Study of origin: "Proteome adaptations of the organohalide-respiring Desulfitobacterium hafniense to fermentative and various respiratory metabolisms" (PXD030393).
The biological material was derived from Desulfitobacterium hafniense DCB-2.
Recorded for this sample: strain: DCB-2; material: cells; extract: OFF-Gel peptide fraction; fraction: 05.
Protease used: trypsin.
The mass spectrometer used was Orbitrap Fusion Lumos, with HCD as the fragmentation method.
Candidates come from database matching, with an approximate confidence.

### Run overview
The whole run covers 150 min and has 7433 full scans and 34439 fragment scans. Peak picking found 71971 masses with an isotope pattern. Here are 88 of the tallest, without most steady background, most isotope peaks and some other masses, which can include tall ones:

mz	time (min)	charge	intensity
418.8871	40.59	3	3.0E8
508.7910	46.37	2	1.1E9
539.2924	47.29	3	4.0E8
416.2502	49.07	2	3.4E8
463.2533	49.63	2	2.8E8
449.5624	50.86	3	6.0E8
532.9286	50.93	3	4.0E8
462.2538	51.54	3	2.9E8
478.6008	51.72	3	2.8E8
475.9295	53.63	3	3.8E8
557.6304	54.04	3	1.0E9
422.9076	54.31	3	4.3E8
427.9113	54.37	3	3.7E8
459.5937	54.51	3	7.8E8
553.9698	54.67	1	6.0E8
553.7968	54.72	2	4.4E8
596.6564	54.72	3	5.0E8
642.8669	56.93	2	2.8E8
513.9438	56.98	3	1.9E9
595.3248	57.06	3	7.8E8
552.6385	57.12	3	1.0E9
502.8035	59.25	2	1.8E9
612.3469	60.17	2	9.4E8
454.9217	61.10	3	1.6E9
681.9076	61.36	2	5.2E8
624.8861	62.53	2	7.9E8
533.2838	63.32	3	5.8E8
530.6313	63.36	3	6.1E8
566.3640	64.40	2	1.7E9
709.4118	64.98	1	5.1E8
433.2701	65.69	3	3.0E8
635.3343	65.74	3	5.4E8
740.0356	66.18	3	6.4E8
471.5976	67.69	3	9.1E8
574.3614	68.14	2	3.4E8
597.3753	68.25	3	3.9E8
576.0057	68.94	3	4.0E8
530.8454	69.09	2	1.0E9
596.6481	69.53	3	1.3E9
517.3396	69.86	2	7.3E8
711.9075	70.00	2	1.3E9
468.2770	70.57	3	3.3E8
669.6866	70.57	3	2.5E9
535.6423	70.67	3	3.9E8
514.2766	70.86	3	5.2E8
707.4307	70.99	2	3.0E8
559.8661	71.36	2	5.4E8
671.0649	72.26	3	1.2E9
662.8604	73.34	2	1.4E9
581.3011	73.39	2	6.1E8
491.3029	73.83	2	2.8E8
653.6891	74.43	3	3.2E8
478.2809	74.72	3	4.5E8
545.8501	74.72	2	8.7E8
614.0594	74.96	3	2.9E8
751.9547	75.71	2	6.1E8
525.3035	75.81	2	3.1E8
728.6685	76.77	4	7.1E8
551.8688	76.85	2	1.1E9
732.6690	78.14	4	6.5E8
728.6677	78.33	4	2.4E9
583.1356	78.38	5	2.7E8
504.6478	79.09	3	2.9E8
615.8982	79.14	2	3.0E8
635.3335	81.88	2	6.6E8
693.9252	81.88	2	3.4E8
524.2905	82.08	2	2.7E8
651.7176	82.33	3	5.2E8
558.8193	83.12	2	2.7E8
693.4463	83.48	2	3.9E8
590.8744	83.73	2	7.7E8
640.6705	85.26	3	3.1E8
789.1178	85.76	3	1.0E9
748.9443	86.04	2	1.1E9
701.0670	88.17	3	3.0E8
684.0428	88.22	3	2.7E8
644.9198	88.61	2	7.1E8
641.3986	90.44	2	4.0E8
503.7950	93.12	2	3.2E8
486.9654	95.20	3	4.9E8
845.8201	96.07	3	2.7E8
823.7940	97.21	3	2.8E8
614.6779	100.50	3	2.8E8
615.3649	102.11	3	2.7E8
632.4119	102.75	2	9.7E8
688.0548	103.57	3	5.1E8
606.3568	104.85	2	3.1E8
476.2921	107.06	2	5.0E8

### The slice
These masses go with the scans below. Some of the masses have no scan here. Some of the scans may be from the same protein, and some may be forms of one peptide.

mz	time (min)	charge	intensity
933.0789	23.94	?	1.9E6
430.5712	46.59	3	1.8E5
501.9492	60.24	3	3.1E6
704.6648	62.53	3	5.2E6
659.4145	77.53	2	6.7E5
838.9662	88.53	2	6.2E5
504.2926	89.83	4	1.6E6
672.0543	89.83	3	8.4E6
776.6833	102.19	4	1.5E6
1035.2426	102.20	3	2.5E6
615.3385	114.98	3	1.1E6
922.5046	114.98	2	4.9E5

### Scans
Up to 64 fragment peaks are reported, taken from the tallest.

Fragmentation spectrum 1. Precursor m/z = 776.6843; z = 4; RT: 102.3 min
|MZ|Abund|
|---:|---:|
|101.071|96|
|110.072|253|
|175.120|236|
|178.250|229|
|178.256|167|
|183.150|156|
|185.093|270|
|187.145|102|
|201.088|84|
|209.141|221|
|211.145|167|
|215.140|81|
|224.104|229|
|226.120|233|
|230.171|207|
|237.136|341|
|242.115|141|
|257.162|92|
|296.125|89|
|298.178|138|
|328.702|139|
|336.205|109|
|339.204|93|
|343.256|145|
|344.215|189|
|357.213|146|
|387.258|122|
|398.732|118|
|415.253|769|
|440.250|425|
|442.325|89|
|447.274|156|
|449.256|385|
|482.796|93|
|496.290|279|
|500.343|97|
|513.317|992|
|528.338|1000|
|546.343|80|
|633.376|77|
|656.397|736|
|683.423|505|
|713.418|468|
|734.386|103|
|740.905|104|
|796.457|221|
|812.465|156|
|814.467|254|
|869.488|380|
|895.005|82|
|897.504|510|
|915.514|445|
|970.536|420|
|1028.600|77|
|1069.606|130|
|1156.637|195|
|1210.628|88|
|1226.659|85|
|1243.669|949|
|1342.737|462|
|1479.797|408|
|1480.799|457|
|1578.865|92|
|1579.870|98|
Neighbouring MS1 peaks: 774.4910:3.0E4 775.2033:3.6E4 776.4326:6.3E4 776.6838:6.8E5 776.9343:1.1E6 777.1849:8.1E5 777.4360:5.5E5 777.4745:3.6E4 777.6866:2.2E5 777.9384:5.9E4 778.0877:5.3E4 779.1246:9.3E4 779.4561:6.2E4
Rank 1: (tmt)-NALQGTTLAESPIVHVSSVTGEGIPQLR
Confidence in the match: firm, 99%
Protein: Selenocysteine-specific elongation factor (Dhaf_4266, B8FUK1)
Peak labels: 528.338 -> b3, 513.317 -> y4, 1243.669 -> y12, 415.253 -> b2, 656.397 -> b4, 897.504 -> b7-18, 683.423 -> y6, 713.418 -> b5, 1342.737 -> y13, 1480.799 -> y14+i, 915.514 -> b7, 970.536 -> y9, 1479.797 -> y14, 869.488 -> y8, 237.136 -> VH internal, 496.290 -> y4-17, 185.093 -> SP internal, 814.467 -> b6, 110.072 -> immonium H, 175.120 -> y1, 226.120 -> PQ internal, 796.457 -> b6-18, 209.141 -> VH-28 internal, 230.171 -> cleaved tag, 1156.637 -> y11, 344.215 -> b1, 211.145 -> PI internal, 447.274 -> PIVH internal, 812.465 -> y7, 183.150 -> PI-28 internal, 298.178 -> SPI internal, 1069.606 -> y10, 387.258 -> a2, 336.205 -> VHV internal, 187.145 -> TL-28 internal, 1579.870 -> y15+i, 500.343 -> a3, 101.071 -> immonium Q, 339.204 -> IPQ internal, 257.162 -> y4(2+), 1578.865 -> y15, 201.088 -> AE internal, 895.005 -> y17(2+), 215.140 -> TL internal, 546.343 -> PIVHV internal, 1028.600 -> b8, 633.376 -> PIVHVS internal

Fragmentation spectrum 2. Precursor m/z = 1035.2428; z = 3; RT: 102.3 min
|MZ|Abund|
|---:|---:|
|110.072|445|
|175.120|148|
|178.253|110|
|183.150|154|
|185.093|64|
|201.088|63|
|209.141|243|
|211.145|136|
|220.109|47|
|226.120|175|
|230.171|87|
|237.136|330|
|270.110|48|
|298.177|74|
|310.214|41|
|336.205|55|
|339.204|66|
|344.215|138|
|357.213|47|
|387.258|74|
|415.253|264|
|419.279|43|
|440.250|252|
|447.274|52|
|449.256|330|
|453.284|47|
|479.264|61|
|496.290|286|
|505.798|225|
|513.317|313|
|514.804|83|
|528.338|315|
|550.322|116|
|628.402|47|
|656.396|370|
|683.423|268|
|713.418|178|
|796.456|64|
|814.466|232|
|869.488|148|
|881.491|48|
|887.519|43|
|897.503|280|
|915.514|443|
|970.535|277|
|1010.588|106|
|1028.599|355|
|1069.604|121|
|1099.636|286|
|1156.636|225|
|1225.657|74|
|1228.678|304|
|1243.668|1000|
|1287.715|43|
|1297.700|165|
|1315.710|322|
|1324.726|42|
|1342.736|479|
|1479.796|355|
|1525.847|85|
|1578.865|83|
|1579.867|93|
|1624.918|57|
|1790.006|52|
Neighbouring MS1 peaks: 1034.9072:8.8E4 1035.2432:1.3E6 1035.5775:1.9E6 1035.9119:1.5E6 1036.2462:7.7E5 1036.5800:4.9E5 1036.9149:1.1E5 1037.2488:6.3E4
The same neutral mass as scan 1, at another charge and at about the same time. Shared peaks include scan 1's y8, y9, y10, y11, y12, y13, y14 and y15.
Rank 1: (tmt)-NALQGTTLAESPIVHVSSVTGEGIPQLR
Confidence in the match: firm, 99%
Protein: Selenocysteine-specific elongation factor (Dhaf_4266, B8FUK1)
Peak labels: 1243.668 -> y12, 1342.736 -> y13, 110.072 -> immonium H, 915.514 -> b7, 656.396 -> b4, 1479.796 -> y14, 1028.599 -> b8, 237.136 -> VH internal, 1315.710 -> b11, 528.338 -> b3, 513.317 -> y4, 1228.678 -> b10, 496.290 -> y4-17, 1099.636 -> b9, 897.503 -> b7-18, 970.535 -> y9, 683.423 -> y6, 415.253 -> b2, 209.141 -> VH-28 internal, 814.466 -> b6, 1156.636 -> y11, 713.418 -> b5, 226.120 -> PQ internal, 1297.700 -> b11-18, 183.150 -> PI-28 internal, 869.488 -> y8, 175.120 -> y1, 344.215 -> b1, 211.145 -> PI internal, 1069.604 -> y10, 1010.588 -> b8-18, 1579.867 -> y15+i, 230.171 -> cleaved tag, 1525.847 -> b13, 1578.865 -> y15, 387.258 -> a2, 298.177 -> SPI internal, 1225.657 -> y12-18, 339.204 -> IPQ internal, 796.456 -> b6-18, 185.093 -> SP internal, 201.088 -> AE internal, 1624.918 -> b14, 336.205 -> VHV internal, 447.274 -> PIVH internal, 881.491 -> b15(2+), 628.402 -> a4, 1287.715 -> a11, 887.519 -> a7, 1324.726 -> y13-18, 310.214 -> PIV internal

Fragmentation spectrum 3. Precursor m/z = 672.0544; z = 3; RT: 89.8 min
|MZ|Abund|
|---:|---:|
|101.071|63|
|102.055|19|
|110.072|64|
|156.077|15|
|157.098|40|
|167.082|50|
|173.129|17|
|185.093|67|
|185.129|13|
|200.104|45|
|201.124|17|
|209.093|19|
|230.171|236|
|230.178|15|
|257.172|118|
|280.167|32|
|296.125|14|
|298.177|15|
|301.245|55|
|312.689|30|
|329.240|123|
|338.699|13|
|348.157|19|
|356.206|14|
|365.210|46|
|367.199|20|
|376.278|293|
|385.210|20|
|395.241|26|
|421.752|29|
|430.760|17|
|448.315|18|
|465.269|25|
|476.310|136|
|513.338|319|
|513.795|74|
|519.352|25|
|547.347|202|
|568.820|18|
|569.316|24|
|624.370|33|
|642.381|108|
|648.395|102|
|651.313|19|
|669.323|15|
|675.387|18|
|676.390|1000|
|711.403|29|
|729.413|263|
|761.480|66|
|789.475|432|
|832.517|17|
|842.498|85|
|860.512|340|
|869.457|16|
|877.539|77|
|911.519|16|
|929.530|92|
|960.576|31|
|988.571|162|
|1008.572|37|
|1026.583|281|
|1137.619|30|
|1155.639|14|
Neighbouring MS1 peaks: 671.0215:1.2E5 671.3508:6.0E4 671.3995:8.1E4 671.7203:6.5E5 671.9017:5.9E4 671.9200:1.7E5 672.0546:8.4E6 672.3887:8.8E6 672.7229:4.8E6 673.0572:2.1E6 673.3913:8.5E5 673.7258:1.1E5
Rank 1: (tmt)-VFAEIAQPSLSEHK(tmt)
Confidence in the match: firm, 99%
Protein: Ferredoxin (Dhaf_3879, B8FSA7)
Peak labels: 676.390 -> b4, 789.475 -> b5, 860.512 -> b6, 513.338 -> y2, 376.278 -> y1, 1026.583 -> y7, 729.413 -> y4, 230.171 -> cleaved tag, 547.347 -> b3, 988.571 -> b7, 476.310 -> b2, 329.240 -> b1, 257.172 -> y2(2+), 642.381 -> y3, 648.395 -> a4, 929.530 -> y6, 842.498 -> y5, 513.795 -> y7(2+), 185.093 -> PS internal, 761.480 -> a5, 110.072 -> immonium H, 101.071 -> immonium Q, 301.245 -> a1, 167.082 -> PS-18 internal, 365.210 -> y4(2+), 200.104 -> AQ internal, 157.098 -> PS-28 internal, 1008.572 -> y7-18, 624.370 -> y3-18, 280.167 -> PSL-18 internal, 960.576 -> a7, 1137.619 -> y8-17, 312.689 -> y3-18(2+), 421.752 -> y5(2+), 711.403 -> y4-18, 465.269 -> y6(2+), 519.352 -> a3, 569.316 -> y8-17(2+), 385.210 -> AEIA internal, 348.157 -> FAE internal, 102.055 -> immonium E, 651.313 -> PSLSEH internal, 448.315 -> a2, 568.820 -> y8-18(2+), 201.124 -> SL internal, 832.517 -> a6, 173.129 -> SL-28 internal, 911.519 -> y6-18, 298.177 -> PSL internal, 1155.639 -> b9-17, 356.206 -> y4-18(2+), 185.129 -> IA internal

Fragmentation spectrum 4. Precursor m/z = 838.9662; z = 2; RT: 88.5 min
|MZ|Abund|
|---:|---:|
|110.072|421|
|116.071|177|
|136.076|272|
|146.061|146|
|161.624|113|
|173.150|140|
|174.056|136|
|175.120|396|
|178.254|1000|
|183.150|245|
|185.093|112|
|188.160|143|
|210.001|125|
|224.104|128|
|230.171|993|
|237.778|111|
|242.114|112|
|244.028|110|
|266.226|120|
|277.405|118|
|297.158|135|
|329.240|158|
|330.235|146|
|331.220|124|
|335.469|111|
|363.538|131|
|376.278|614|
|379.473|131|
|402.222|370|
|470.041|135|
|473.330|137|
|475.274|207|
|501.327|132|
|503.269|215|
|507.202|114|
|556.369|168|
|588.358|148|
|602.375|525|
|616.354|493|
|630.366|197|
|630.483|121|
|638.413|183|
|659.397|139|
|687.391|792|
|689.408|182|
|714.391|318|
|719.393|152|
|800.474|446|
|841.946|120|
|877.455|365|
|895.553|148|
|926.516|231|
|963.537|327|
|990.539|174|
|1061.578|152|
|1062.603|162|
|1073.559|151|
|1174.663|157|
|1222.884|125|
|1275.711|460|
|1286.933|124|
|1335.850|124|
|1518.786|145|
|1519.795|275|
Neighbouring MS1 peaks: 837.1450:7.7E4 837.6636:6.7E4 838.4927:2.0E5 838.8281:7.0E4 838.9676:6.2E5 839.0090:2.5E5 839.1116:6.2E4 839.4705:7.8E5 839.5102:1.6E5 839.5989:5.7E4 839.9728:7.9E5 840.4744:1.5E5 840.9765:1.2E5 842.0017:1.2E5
Rank 1: (tmt)-GDTLAIYPSGLNAR
Confidence in the match: firm, 99%
Protein: Selenocysteine-specific elongation factor (Dhaf_4266, B8FUK1)
Peak labels: 230.171 -> cleaved tag, 687.391 -> b5, 616.354 -> b4, 1275.711 -> y12, 800.474 -> b6, 175.120 -> y1, 402.222 -> b2, 877.455 -> y8, 963.537 -> b7, 714.391 -> y7, 136.076 -> immonium Y, 503.269 -> b3, 475.274 -> a3, 990.539 -> y9, 1174.663 -> y11, 1061.578 -> y10, 588.358 -> a4, 659.397 -> a5, 224.104 -> PSG-18 internal, 242.114 -> PSG internal

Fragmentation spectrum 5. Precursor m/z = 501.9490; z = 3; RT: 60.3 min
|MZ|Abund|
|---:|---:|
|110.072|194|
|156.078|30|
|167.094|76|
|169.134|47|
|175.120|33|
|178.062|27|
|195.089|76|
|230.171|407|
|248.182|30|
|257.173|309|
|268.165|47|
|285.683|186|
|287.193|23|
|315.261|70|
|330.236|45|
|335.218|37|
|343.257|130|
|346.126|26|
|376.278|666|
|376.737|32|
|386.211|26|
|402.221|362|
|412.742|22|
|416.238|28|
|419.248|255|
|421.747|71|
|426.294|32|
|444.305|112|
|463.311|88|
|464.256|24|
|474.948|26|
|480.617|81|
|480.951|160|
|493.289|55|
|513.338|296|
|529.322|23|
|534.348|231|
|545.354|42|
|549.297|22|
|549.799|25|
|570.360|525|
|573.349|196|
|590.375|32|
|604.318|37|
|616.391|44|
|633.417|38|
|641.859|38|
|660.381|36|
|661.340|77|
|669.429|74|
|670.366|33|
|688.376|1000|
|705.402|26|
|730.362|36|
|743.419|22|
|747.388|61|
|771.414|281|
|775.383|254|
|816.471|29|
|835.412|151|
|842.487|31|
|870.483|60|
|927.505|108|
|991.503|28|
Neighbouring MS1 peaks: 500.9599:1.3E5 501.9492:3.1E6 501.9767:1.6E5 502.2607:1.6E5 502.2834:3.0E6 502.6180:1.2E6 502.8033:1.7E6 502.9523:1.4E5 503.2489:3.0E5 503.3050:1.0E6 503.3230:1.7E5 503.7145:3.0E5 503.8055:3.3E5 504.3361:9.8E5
Rank 1: (tmt)-ITEDM(ox)VGHK(tmt)
Confidence in the match: firm, 99%
Protein: Small ribosomal subunit protein uS19 (rpsS, B8G1X0)
Peak labels: 688.376 -> b4, 376.278 -> y1, 570.360 -> y3, 230.171 -> cleaved tag, 257.173 -> y2(2+), 513.338 -> y2, 771.414 -> b5-64, 573.349 -> b3, 110.072 -> immonium H, 285.683 -> y3(2+), 835.412 -> b5, 343.257 -> b1, 444.305 -> b2, 927.505 -> b7-64, 480.617 -> precursor-64(3+), 195.089 -> GH internal, 167.094 -> GH-28 internal, 669.429 -> y4, 315.261 -> a1, 870.483 -> b6-64, 545.354 -> a3, 335.218 -> y4(2+), 660.381 -> a4, 670.366 -> b4-18, 426.294 -> b2-18, 816.471 -> y5, 991.503 -> b7, 346.126 -> TED internal

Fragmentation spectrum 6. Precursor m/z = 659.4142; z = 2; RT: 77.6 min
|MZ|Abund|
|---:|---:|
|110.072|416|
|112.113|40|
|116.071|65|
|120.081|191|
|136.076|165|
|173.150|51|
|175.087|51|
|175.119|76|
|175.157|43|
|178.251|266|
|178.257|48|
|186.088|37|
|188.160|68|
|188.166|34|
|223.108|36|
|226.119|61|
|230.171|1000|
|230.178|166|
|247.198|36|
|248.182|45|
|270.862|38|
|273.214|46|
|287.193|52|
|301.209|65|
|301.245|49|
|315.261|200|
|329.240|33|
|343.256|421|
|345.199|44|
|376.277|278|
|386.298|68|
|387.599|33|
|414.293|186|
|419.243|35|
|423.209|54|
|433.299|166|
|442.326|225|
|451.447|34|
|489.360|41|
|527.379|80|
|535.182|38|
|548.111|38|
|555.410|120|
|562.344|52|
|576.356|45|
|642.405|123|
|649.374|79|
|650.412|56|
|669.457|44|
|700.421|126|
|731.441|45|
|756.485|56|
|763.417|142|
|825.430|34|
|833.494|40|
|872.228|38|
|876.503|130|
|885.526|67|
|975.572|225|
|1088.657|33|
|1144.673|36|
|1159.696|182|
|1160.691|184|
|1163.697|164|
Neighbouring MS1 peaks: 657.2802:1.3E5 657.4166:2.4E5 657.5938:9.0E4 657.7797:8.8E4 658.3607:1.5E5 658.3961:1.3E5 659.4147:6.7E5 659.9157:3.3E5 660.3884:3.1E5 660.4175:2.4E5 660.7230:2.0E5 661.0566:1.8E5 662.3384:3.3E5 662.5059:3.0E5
Rank 1: (tmt)-IVLNSEGK(tmt)
Confidence in the match: firm, 99%
Protein: Electron transfer flavoprotein subunit beta (Dhaf_2862, B8FXG6)
Peak labels: 230.171 -> cleaved tag, 343.256 -> b1, 376.277 -> y1, 442.326 -> b2, 975.572 -> y7, 315.261 -> a1, 433.299 -> y2, 763.417 -> y5, 876.503 -> y6, 555.410 -> b3, 649.374 -> y4, 885.526 -> b6, 756.485 -> b5, 650.412 -> precursor-18(2+), 562.344 -> y3, 669.457 -> b4

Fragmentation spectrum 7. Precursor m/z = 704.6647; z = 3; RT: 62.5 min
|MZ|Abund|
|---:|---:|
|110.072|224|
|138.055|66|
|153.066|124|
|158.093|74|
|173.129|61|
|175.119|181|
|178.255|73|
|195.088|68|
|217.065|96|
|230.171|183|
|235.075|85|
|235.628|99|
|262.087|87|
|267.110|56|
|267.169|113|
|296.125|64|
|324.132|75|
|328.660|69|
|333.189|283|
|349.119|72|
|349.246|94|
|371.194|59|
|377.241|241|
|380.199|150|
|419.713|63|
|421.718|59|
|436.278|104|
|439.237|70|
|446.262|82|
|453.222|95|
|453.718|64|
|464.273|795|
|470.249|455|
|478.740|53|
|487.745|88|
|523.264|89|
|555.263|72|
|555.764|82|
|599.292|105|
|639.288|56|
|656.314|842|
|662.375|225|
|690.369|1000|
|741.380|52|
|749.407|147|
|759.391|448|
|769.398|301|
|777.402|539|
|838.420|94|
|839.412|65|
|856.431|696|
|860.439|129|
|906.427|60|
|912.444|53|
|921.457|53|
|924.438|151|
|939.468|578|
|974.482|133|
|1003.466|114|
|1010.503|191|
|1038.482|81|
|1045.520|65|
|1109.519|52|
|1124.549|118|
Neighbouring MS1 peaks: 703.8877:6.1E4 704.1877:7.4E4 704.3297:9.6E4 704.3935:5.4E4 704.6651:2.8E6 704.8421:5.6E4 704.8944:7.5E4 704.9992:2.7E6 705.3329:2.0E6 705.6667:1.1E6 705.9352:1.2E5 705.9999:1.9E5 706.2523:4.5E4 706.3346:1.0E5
Rank 1: (tmt)-FSPESM(ox)NAM(ox)SIGEHGTR
Confidence in the match: firm, 99%
Protein: Selenocysteine-specific elongation factor (Dhaf_4266, B8FUK1)
Peak labels: 690.369 -> b4, 656.314 -> y6, 464.273 -> b2, 856.431 -> y8, 939.468 -> y9-64, 777.402 -> b5, 470.249 -> y4, 759.391 -> b5-18, 769.398 -> y7, 333.189 -> y3, 377.241 -> b1, 662.375 -> a4, 110.072 -> immonium H, 1010.503 -> y10-64, 230.171 -> cleaved tag, 175.119 -> y1, 924.438 -> b6, 749.407 -> a5, 974.482 -> b7-64, 860.439 -> b6-64, 1124.549 -> y11-64, 1003.466 -> y9, 599.292 -> y5, 436.278 -> a2, 235.628 -> y4(2+), 217.065 -> SM(ox)-18 internal, 453.222 -> y4-17, 349.246 -> a1, 838.420 -> y8-18, 262.087 -> M(ox)N internal, 235.075 -> SM(ox) internal, 446.262 -> b2-18, 1038.482 -> b7, 324.132 -> GEH internal, 158.093 -> y1-17, 349.119 -> SM(ox)N internal, 328.660 -> y6(2+), 195.088 -> HG internal, 1045.520 -> b8-64, 419.713 -> y8-18(2+), 906.427 -> b6-18, 267.110 -> EH internal, 639.288 -> y6-17, 1109.519 -> b8

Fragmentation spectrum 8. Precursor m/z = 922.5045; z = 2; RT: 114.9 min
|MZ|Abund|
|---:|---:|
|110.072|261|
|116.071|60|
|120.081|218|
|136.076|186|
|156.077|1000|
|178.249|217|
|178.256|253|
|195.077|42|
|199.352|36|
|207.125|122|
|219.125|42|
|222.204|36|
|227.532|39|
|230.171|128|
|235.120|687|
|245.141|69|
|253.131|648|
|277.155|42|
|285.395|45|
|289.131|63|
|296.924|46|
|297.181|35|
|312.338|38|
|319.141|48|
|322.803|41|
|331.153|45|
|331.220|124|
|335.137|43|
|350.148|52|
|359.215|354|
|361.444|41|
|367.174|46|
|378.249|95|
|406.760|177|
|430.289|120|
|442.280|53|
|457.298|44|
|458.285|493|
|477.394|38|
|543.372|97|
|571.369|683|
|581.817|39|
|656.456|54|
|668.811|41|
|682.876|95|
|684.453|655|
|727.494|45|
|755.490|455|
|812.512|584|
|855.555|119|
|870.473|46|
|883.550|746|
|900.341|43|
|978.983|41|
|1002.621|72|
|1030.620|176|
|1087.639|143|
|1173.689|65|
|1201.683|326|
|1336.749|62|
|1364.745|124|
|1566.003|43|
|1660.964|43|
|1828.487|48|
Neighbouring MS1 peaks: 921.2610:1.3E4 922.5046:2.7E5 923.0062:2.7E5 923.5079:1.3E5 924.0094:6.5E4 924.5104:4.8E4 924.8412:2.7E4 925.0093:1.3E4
Rank 1: (tmt)-EVLLAGAFGNYLNPH
Confidence in the match: firm, 99%
Protein: Ferredoxin (Dhaf_3879, B8FSA7)
Peak labels: 156.077 -> y1, 883.550 -> b7, 235.120 -> y2-18, 571.369 -> b3, 684.453 -> b4, 253.131 -> y2, 812.512 -> b6, 458.285 -> b2, 755.490 -> b5, 359.215 -> b1, 1201.683 -> b10, 110.072 -> immonium H, 120.081 -> immonium F, 136.076 -> immonium Y, 1030.620 -> b8, 1087.639 -> b9, 230.171 -> cleaved tag, 331.220 -> a1, 1364.745 -> b11, 430.289 -> a2, 855.555 -> a7, 543.372 -> a3, 1002.621 -> a8, 1173.689 -> a10, 1336.749 -> a11, 656.456 -> a4, 350.148 -> y3-17, 319.141 -> FGN internal, 367.174 -> y3, 727.494 -> a5, 335.137 -> GNY internal, 277.155 -> YL internal

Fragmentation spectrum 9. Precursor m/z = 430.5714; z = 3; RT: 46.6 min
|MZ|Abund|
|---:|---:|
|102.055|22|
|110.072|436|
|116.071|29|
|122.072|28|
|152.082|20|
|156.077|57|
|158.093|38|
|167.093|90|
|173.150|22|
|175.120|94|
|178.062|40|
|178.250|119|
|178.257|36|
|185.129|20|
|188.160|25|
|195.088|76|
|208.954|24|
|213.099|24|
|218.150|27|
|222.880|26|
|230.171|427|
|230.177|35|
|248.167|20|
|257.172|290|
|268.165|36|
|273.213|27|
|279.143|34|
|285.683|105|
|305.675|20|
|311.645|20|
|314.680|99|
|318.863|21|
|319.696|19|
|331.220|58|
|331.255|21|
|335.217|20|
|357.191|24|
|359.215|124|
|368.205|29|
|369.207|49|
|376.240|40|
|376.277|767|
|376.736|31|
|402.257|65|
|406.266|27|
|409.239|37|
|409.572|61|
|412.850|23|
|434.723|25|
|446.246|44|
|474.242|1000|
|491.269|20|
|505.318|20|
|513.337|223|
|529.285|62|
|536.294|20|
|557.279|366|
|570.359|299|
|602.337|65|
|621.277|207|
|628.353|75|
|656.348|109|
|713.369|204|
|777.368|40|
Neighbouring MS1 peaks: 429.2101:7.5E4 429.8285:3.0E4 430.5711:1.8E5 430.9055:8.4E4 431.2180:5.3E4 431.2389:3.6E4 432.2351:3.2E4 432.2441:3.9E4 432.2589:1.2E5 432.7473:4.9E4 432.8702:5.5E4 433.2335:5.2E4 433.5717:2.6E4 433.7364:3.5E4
Against scan 5, this peptide measures about 214.13 Da lighter. Shared peaks include that scan's y1, y2, y2(2+), y3, y3(2+) and y4(2+). Shifted by that mass: that scan's b3 to 359.215 (b1 here), b4 to 474.242 (b2 here), b5 to 621.277 (b3 here), b7 to 777.368 (b5 here).
Rank 1: (tmt)-EDM(ox)VGHK(tmt)
Confidence in the match: firm, 99%
Protein: Small ribosomal subunit protein uS19 (rpsS, B8G1X0)
Peak labels: 474.242 -> b2, 376.277 -> y1, 110.072 -> immonium H, 230.171 -> cleaved tag, 557.279 -> b3-64, 570.359 -> y3, 257.172 -> y2(2+), 513.337 -> y2, 621.277 -> b3, 713.369 -> b5-64, 359.215 -> b1, 656.348 -> b4-64, 285.683 -> y3(2+), 167.093 -> GH-28 internal, 195.088 -> GH internal, 331.220 -> a1, 446.246 -> a2, 777.368 -> b5, 409.239 -> precursor-64(3+), 102.055 -> immonium E, 335.217 -> y4(2+)

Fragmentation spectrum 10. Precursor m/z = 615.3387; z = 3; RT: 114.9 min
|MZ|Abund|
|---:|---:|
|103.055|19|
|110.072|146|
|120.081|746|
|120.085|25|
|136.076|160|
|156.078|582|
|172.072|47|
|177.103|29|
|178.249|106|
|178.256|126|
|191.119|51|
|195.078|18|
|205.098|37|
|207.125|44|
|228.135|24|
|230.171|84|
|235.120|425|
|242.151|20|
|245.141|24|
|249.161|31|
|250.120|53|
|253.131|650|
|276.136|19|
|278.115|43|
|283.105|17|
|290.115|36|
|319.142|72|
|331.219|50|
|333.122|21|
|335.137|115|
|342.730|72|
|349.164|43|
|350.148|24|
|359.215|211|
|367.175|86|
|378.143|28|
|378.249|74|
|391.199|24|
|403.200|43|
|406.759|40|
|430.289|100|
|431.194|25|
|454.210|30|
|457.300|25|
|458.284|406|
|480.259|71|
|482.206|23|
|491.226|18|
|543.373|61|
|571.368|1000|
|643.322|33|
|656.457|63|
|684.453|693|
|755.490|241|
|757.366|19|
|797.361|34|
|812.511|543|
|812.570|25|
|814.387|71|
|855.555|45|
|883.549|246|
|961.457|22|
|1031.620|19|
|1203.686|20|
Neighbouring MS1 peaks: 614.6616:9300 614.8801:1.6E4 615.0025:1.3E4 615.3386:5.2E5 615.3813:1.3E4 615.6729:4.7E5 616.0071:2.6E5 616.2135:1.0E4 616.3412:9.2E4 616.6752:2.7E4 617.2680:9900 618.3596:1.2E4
Same neutral mass as scan 8, in a different charge state and at about the same time. Shared peaks include that scan's b3, b4, b5, b6, b7, y1, y2 and y3.
Rank 1: (tmt)-EVLLAGAFGNYLNPH
Confidence in the match: firm, 99%
Protein: Ferredoxin (Dhaf_3879, B8FSA7)
Peak labels: 571.368 -> b3, 120.081 -> immonium F, 684.453 -> b4, 253.131 -> y2, 156.078 -> y1, 812.511 -> b6, 235.120 -> y2-18, 458.284 -> b2, 883.549 -> b7, 755.490 -> b5, 359.215 -> b1, 136.076 -> immonium Y, 110.072 -> immonium H, 335.137 -> GNY internal, 430.289 -> a2, 367.175 -> y3, 230.171 -> cleaved tag, 319.142 -> FGN internal, 814.387 -> y7, 480.259 -> y4, 656.457 -> a4, 543.373 -> a3, 250.120 -> NY-28 internal, 331.219 -> a1, 172.072 -> GN internal, 855.555 -> a7, 278.115 -> NY internal, 349.164 -> y3-18, 205.098 -> FG internal, 797.361 -> y7-17, 643.322 -> y5, 177.103 -> FG-28 internal, 350.148 -> y3-17, 391.199 -> NYL internal, 228.135 -> LN internal, 482.206 -> FGNY internal, 961.457 -> y8, 242.151 -> LAG internal, 276.136 -> GAF internal, 757.366 -> y6

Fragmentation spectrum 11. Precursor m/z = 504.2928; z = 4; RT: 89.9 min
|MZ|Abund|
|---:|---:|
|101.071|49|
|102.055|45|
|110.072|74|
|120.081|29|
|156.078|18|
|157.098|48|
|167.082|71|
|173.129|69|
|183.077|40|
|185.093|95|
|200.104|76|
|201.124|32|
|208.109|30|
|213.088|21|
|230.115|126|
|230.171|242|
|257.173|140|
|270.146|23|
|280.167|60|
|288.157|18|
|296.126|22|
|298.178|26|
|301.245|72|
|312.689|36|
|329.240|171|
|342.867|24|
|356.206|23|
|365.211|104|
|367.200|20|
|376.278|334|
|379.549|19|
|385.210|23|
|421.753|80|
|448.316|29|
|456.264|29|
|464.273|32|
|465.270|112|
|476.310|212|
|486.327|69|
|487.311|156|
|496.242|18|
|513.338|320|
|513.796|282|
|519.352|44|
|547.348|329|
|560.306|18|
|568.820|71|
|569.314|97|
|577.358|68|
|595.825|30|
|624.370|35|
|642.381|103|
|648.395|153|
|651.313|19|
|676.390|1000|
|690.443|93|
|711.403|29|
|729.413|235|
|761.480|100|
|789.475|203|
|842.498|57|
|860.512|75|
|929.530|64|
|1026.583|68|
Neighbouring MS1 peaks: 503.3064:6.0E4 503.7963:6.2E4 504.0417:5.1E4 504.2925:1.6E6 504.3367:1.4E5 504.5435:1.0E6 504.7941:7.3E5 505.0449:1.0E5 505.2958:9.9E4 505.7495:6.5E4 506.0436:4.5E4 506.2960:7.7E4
The same neutral mass as scan 3, in a different charge state and at about the same time. Shared peaks include that scan's y4, y4(2+), y5, y5(2+), y6, y6(2+), y7 and y7(2+).
Rank 1: (tmt)-VFAEIAQPSLSEHK(tmt)
Confidence in the match: firm, 99%
Protein: Ferredoxin (Dhaf_3879, B8FSA7)
Peak labels: 676.390 -> b4, 376.278 -> y1, 547.348 -> b3, 513.338 -> y2, 513.796 -> y7(2+), 230.171 -> cleaved tag, 729.413 -> y4, 476.310 -> b2, 789.475 -> b5, 329.240 -> b1, 648.395 -> a4, 257.173 -> y2(2+), 465.270 -> y6(2+), 365.211 -> y4(2+), 642.381 -> y3, 761.480 -> a5, 569.314 -> y8-17(2+), 185.093 -> PS internal, 421.753 -> y5(2+), 200.104 -> AQ internal, 860.512 -> b6, 110.072 -> immonium H, 301.245 -> a1, 167.082 -> PS-18 internal, 568.820 -> y8-18(2+), 173.129 -> SL-28 internal, 1026.583 -> y7, 929.530 -> y6, 280.167 -> PSL-18 internal, 842.498 -> y5, 101.071 -> immonium Q, 157.098 -> PS-28 internal, 102.055 -> immonium E, 519.352 -> a3, 312.689 -> y3-18(2+), 624.370 -> y3-18, 201.124 -> SL internal, 456.264 -> y6-18(2+), 711.403 -> y4-18, 448.316 -> a2, 120.081 -> immonium F, 298.178 -> PSL internal, 342.867 -> y7(3+), 356.206 -> y4-18(2+), 270.146 -> SLS-18 internal, 385.210 -> AEIA internal, 651.313 -> PSLSEH internal, 288.157 -> SLS internal

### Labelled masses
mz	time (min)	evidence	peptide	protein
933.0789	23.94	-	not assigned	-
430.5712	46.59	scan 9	(tmt)-EDM(ox)VGHK(tmt)	rpsS
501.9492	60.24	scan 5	(tmt)-ITEDM(ox)VGHK(tmt)	rpsS
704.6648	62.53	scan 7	(tmt)-FSPESM(ox)NAM(ox)SIGEHGTR	Selenocysteine-specific elongation factor (B8FUK1)
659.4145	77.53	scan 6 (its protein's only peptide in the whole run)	(tmt)-IVLNSEGK(tmt)	Electron transfer flavoprotein subunit beta (B8FXG6) (rests on one peptide)
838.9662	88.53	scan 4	(tmt)-GDTLAIYPSGLNAR	Selenocysteine-specific elongation factor (B8FUK1)
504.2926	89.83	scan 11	(tmt)-VFAEIAQPSLSEHK(tmt)	Ferredoxin (B8FSA7)
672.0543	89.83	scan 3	(tmt)-VFAEIAQPSLSEHK(tmt)	Ferredoxin (B8FSA7)
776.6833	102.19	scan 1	(tmt)-NALQGTTLAESPIVHVSSVTGEGIPQLR	Selenocysteine-specific elongation factor (B8FUK1)
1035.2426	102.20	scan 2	(tmt)-NALQGTTLAESPIVHVSSVTGEGIPQLR	Selenocysteine-specific elongation factor (B8FUK1)
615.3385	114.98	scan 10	(tmt)-EVLLAGAFGNYLNPH	Ferredoxin (B8FSA7)
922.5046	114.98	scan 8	(tmt)-EVLLAGAFGNYLNPH	Ferredoxin (B8FSA7)

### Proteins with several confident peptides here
- Scans 1, 2, 4 and 7: 3 peptides of Selenocysteine-specific elongation factor (Dhaf_4266, B8FUK1). These scans cover residues 134-161, 209-222 and 363-379 of its 634 residues.
- Scans 3, 8, 10 and 11: 2 peptides of Ferredoxin (Dhaf_3879, B8FSA7). These scans cover residues 119-132 and 531-545 of its 616 residues.
- Scans 5 and 9: 2 peptides of Small ribosomal subunit protein uS19 (rpsS, B8G1X0). These scans cover residues 62-70 of its 93 residues.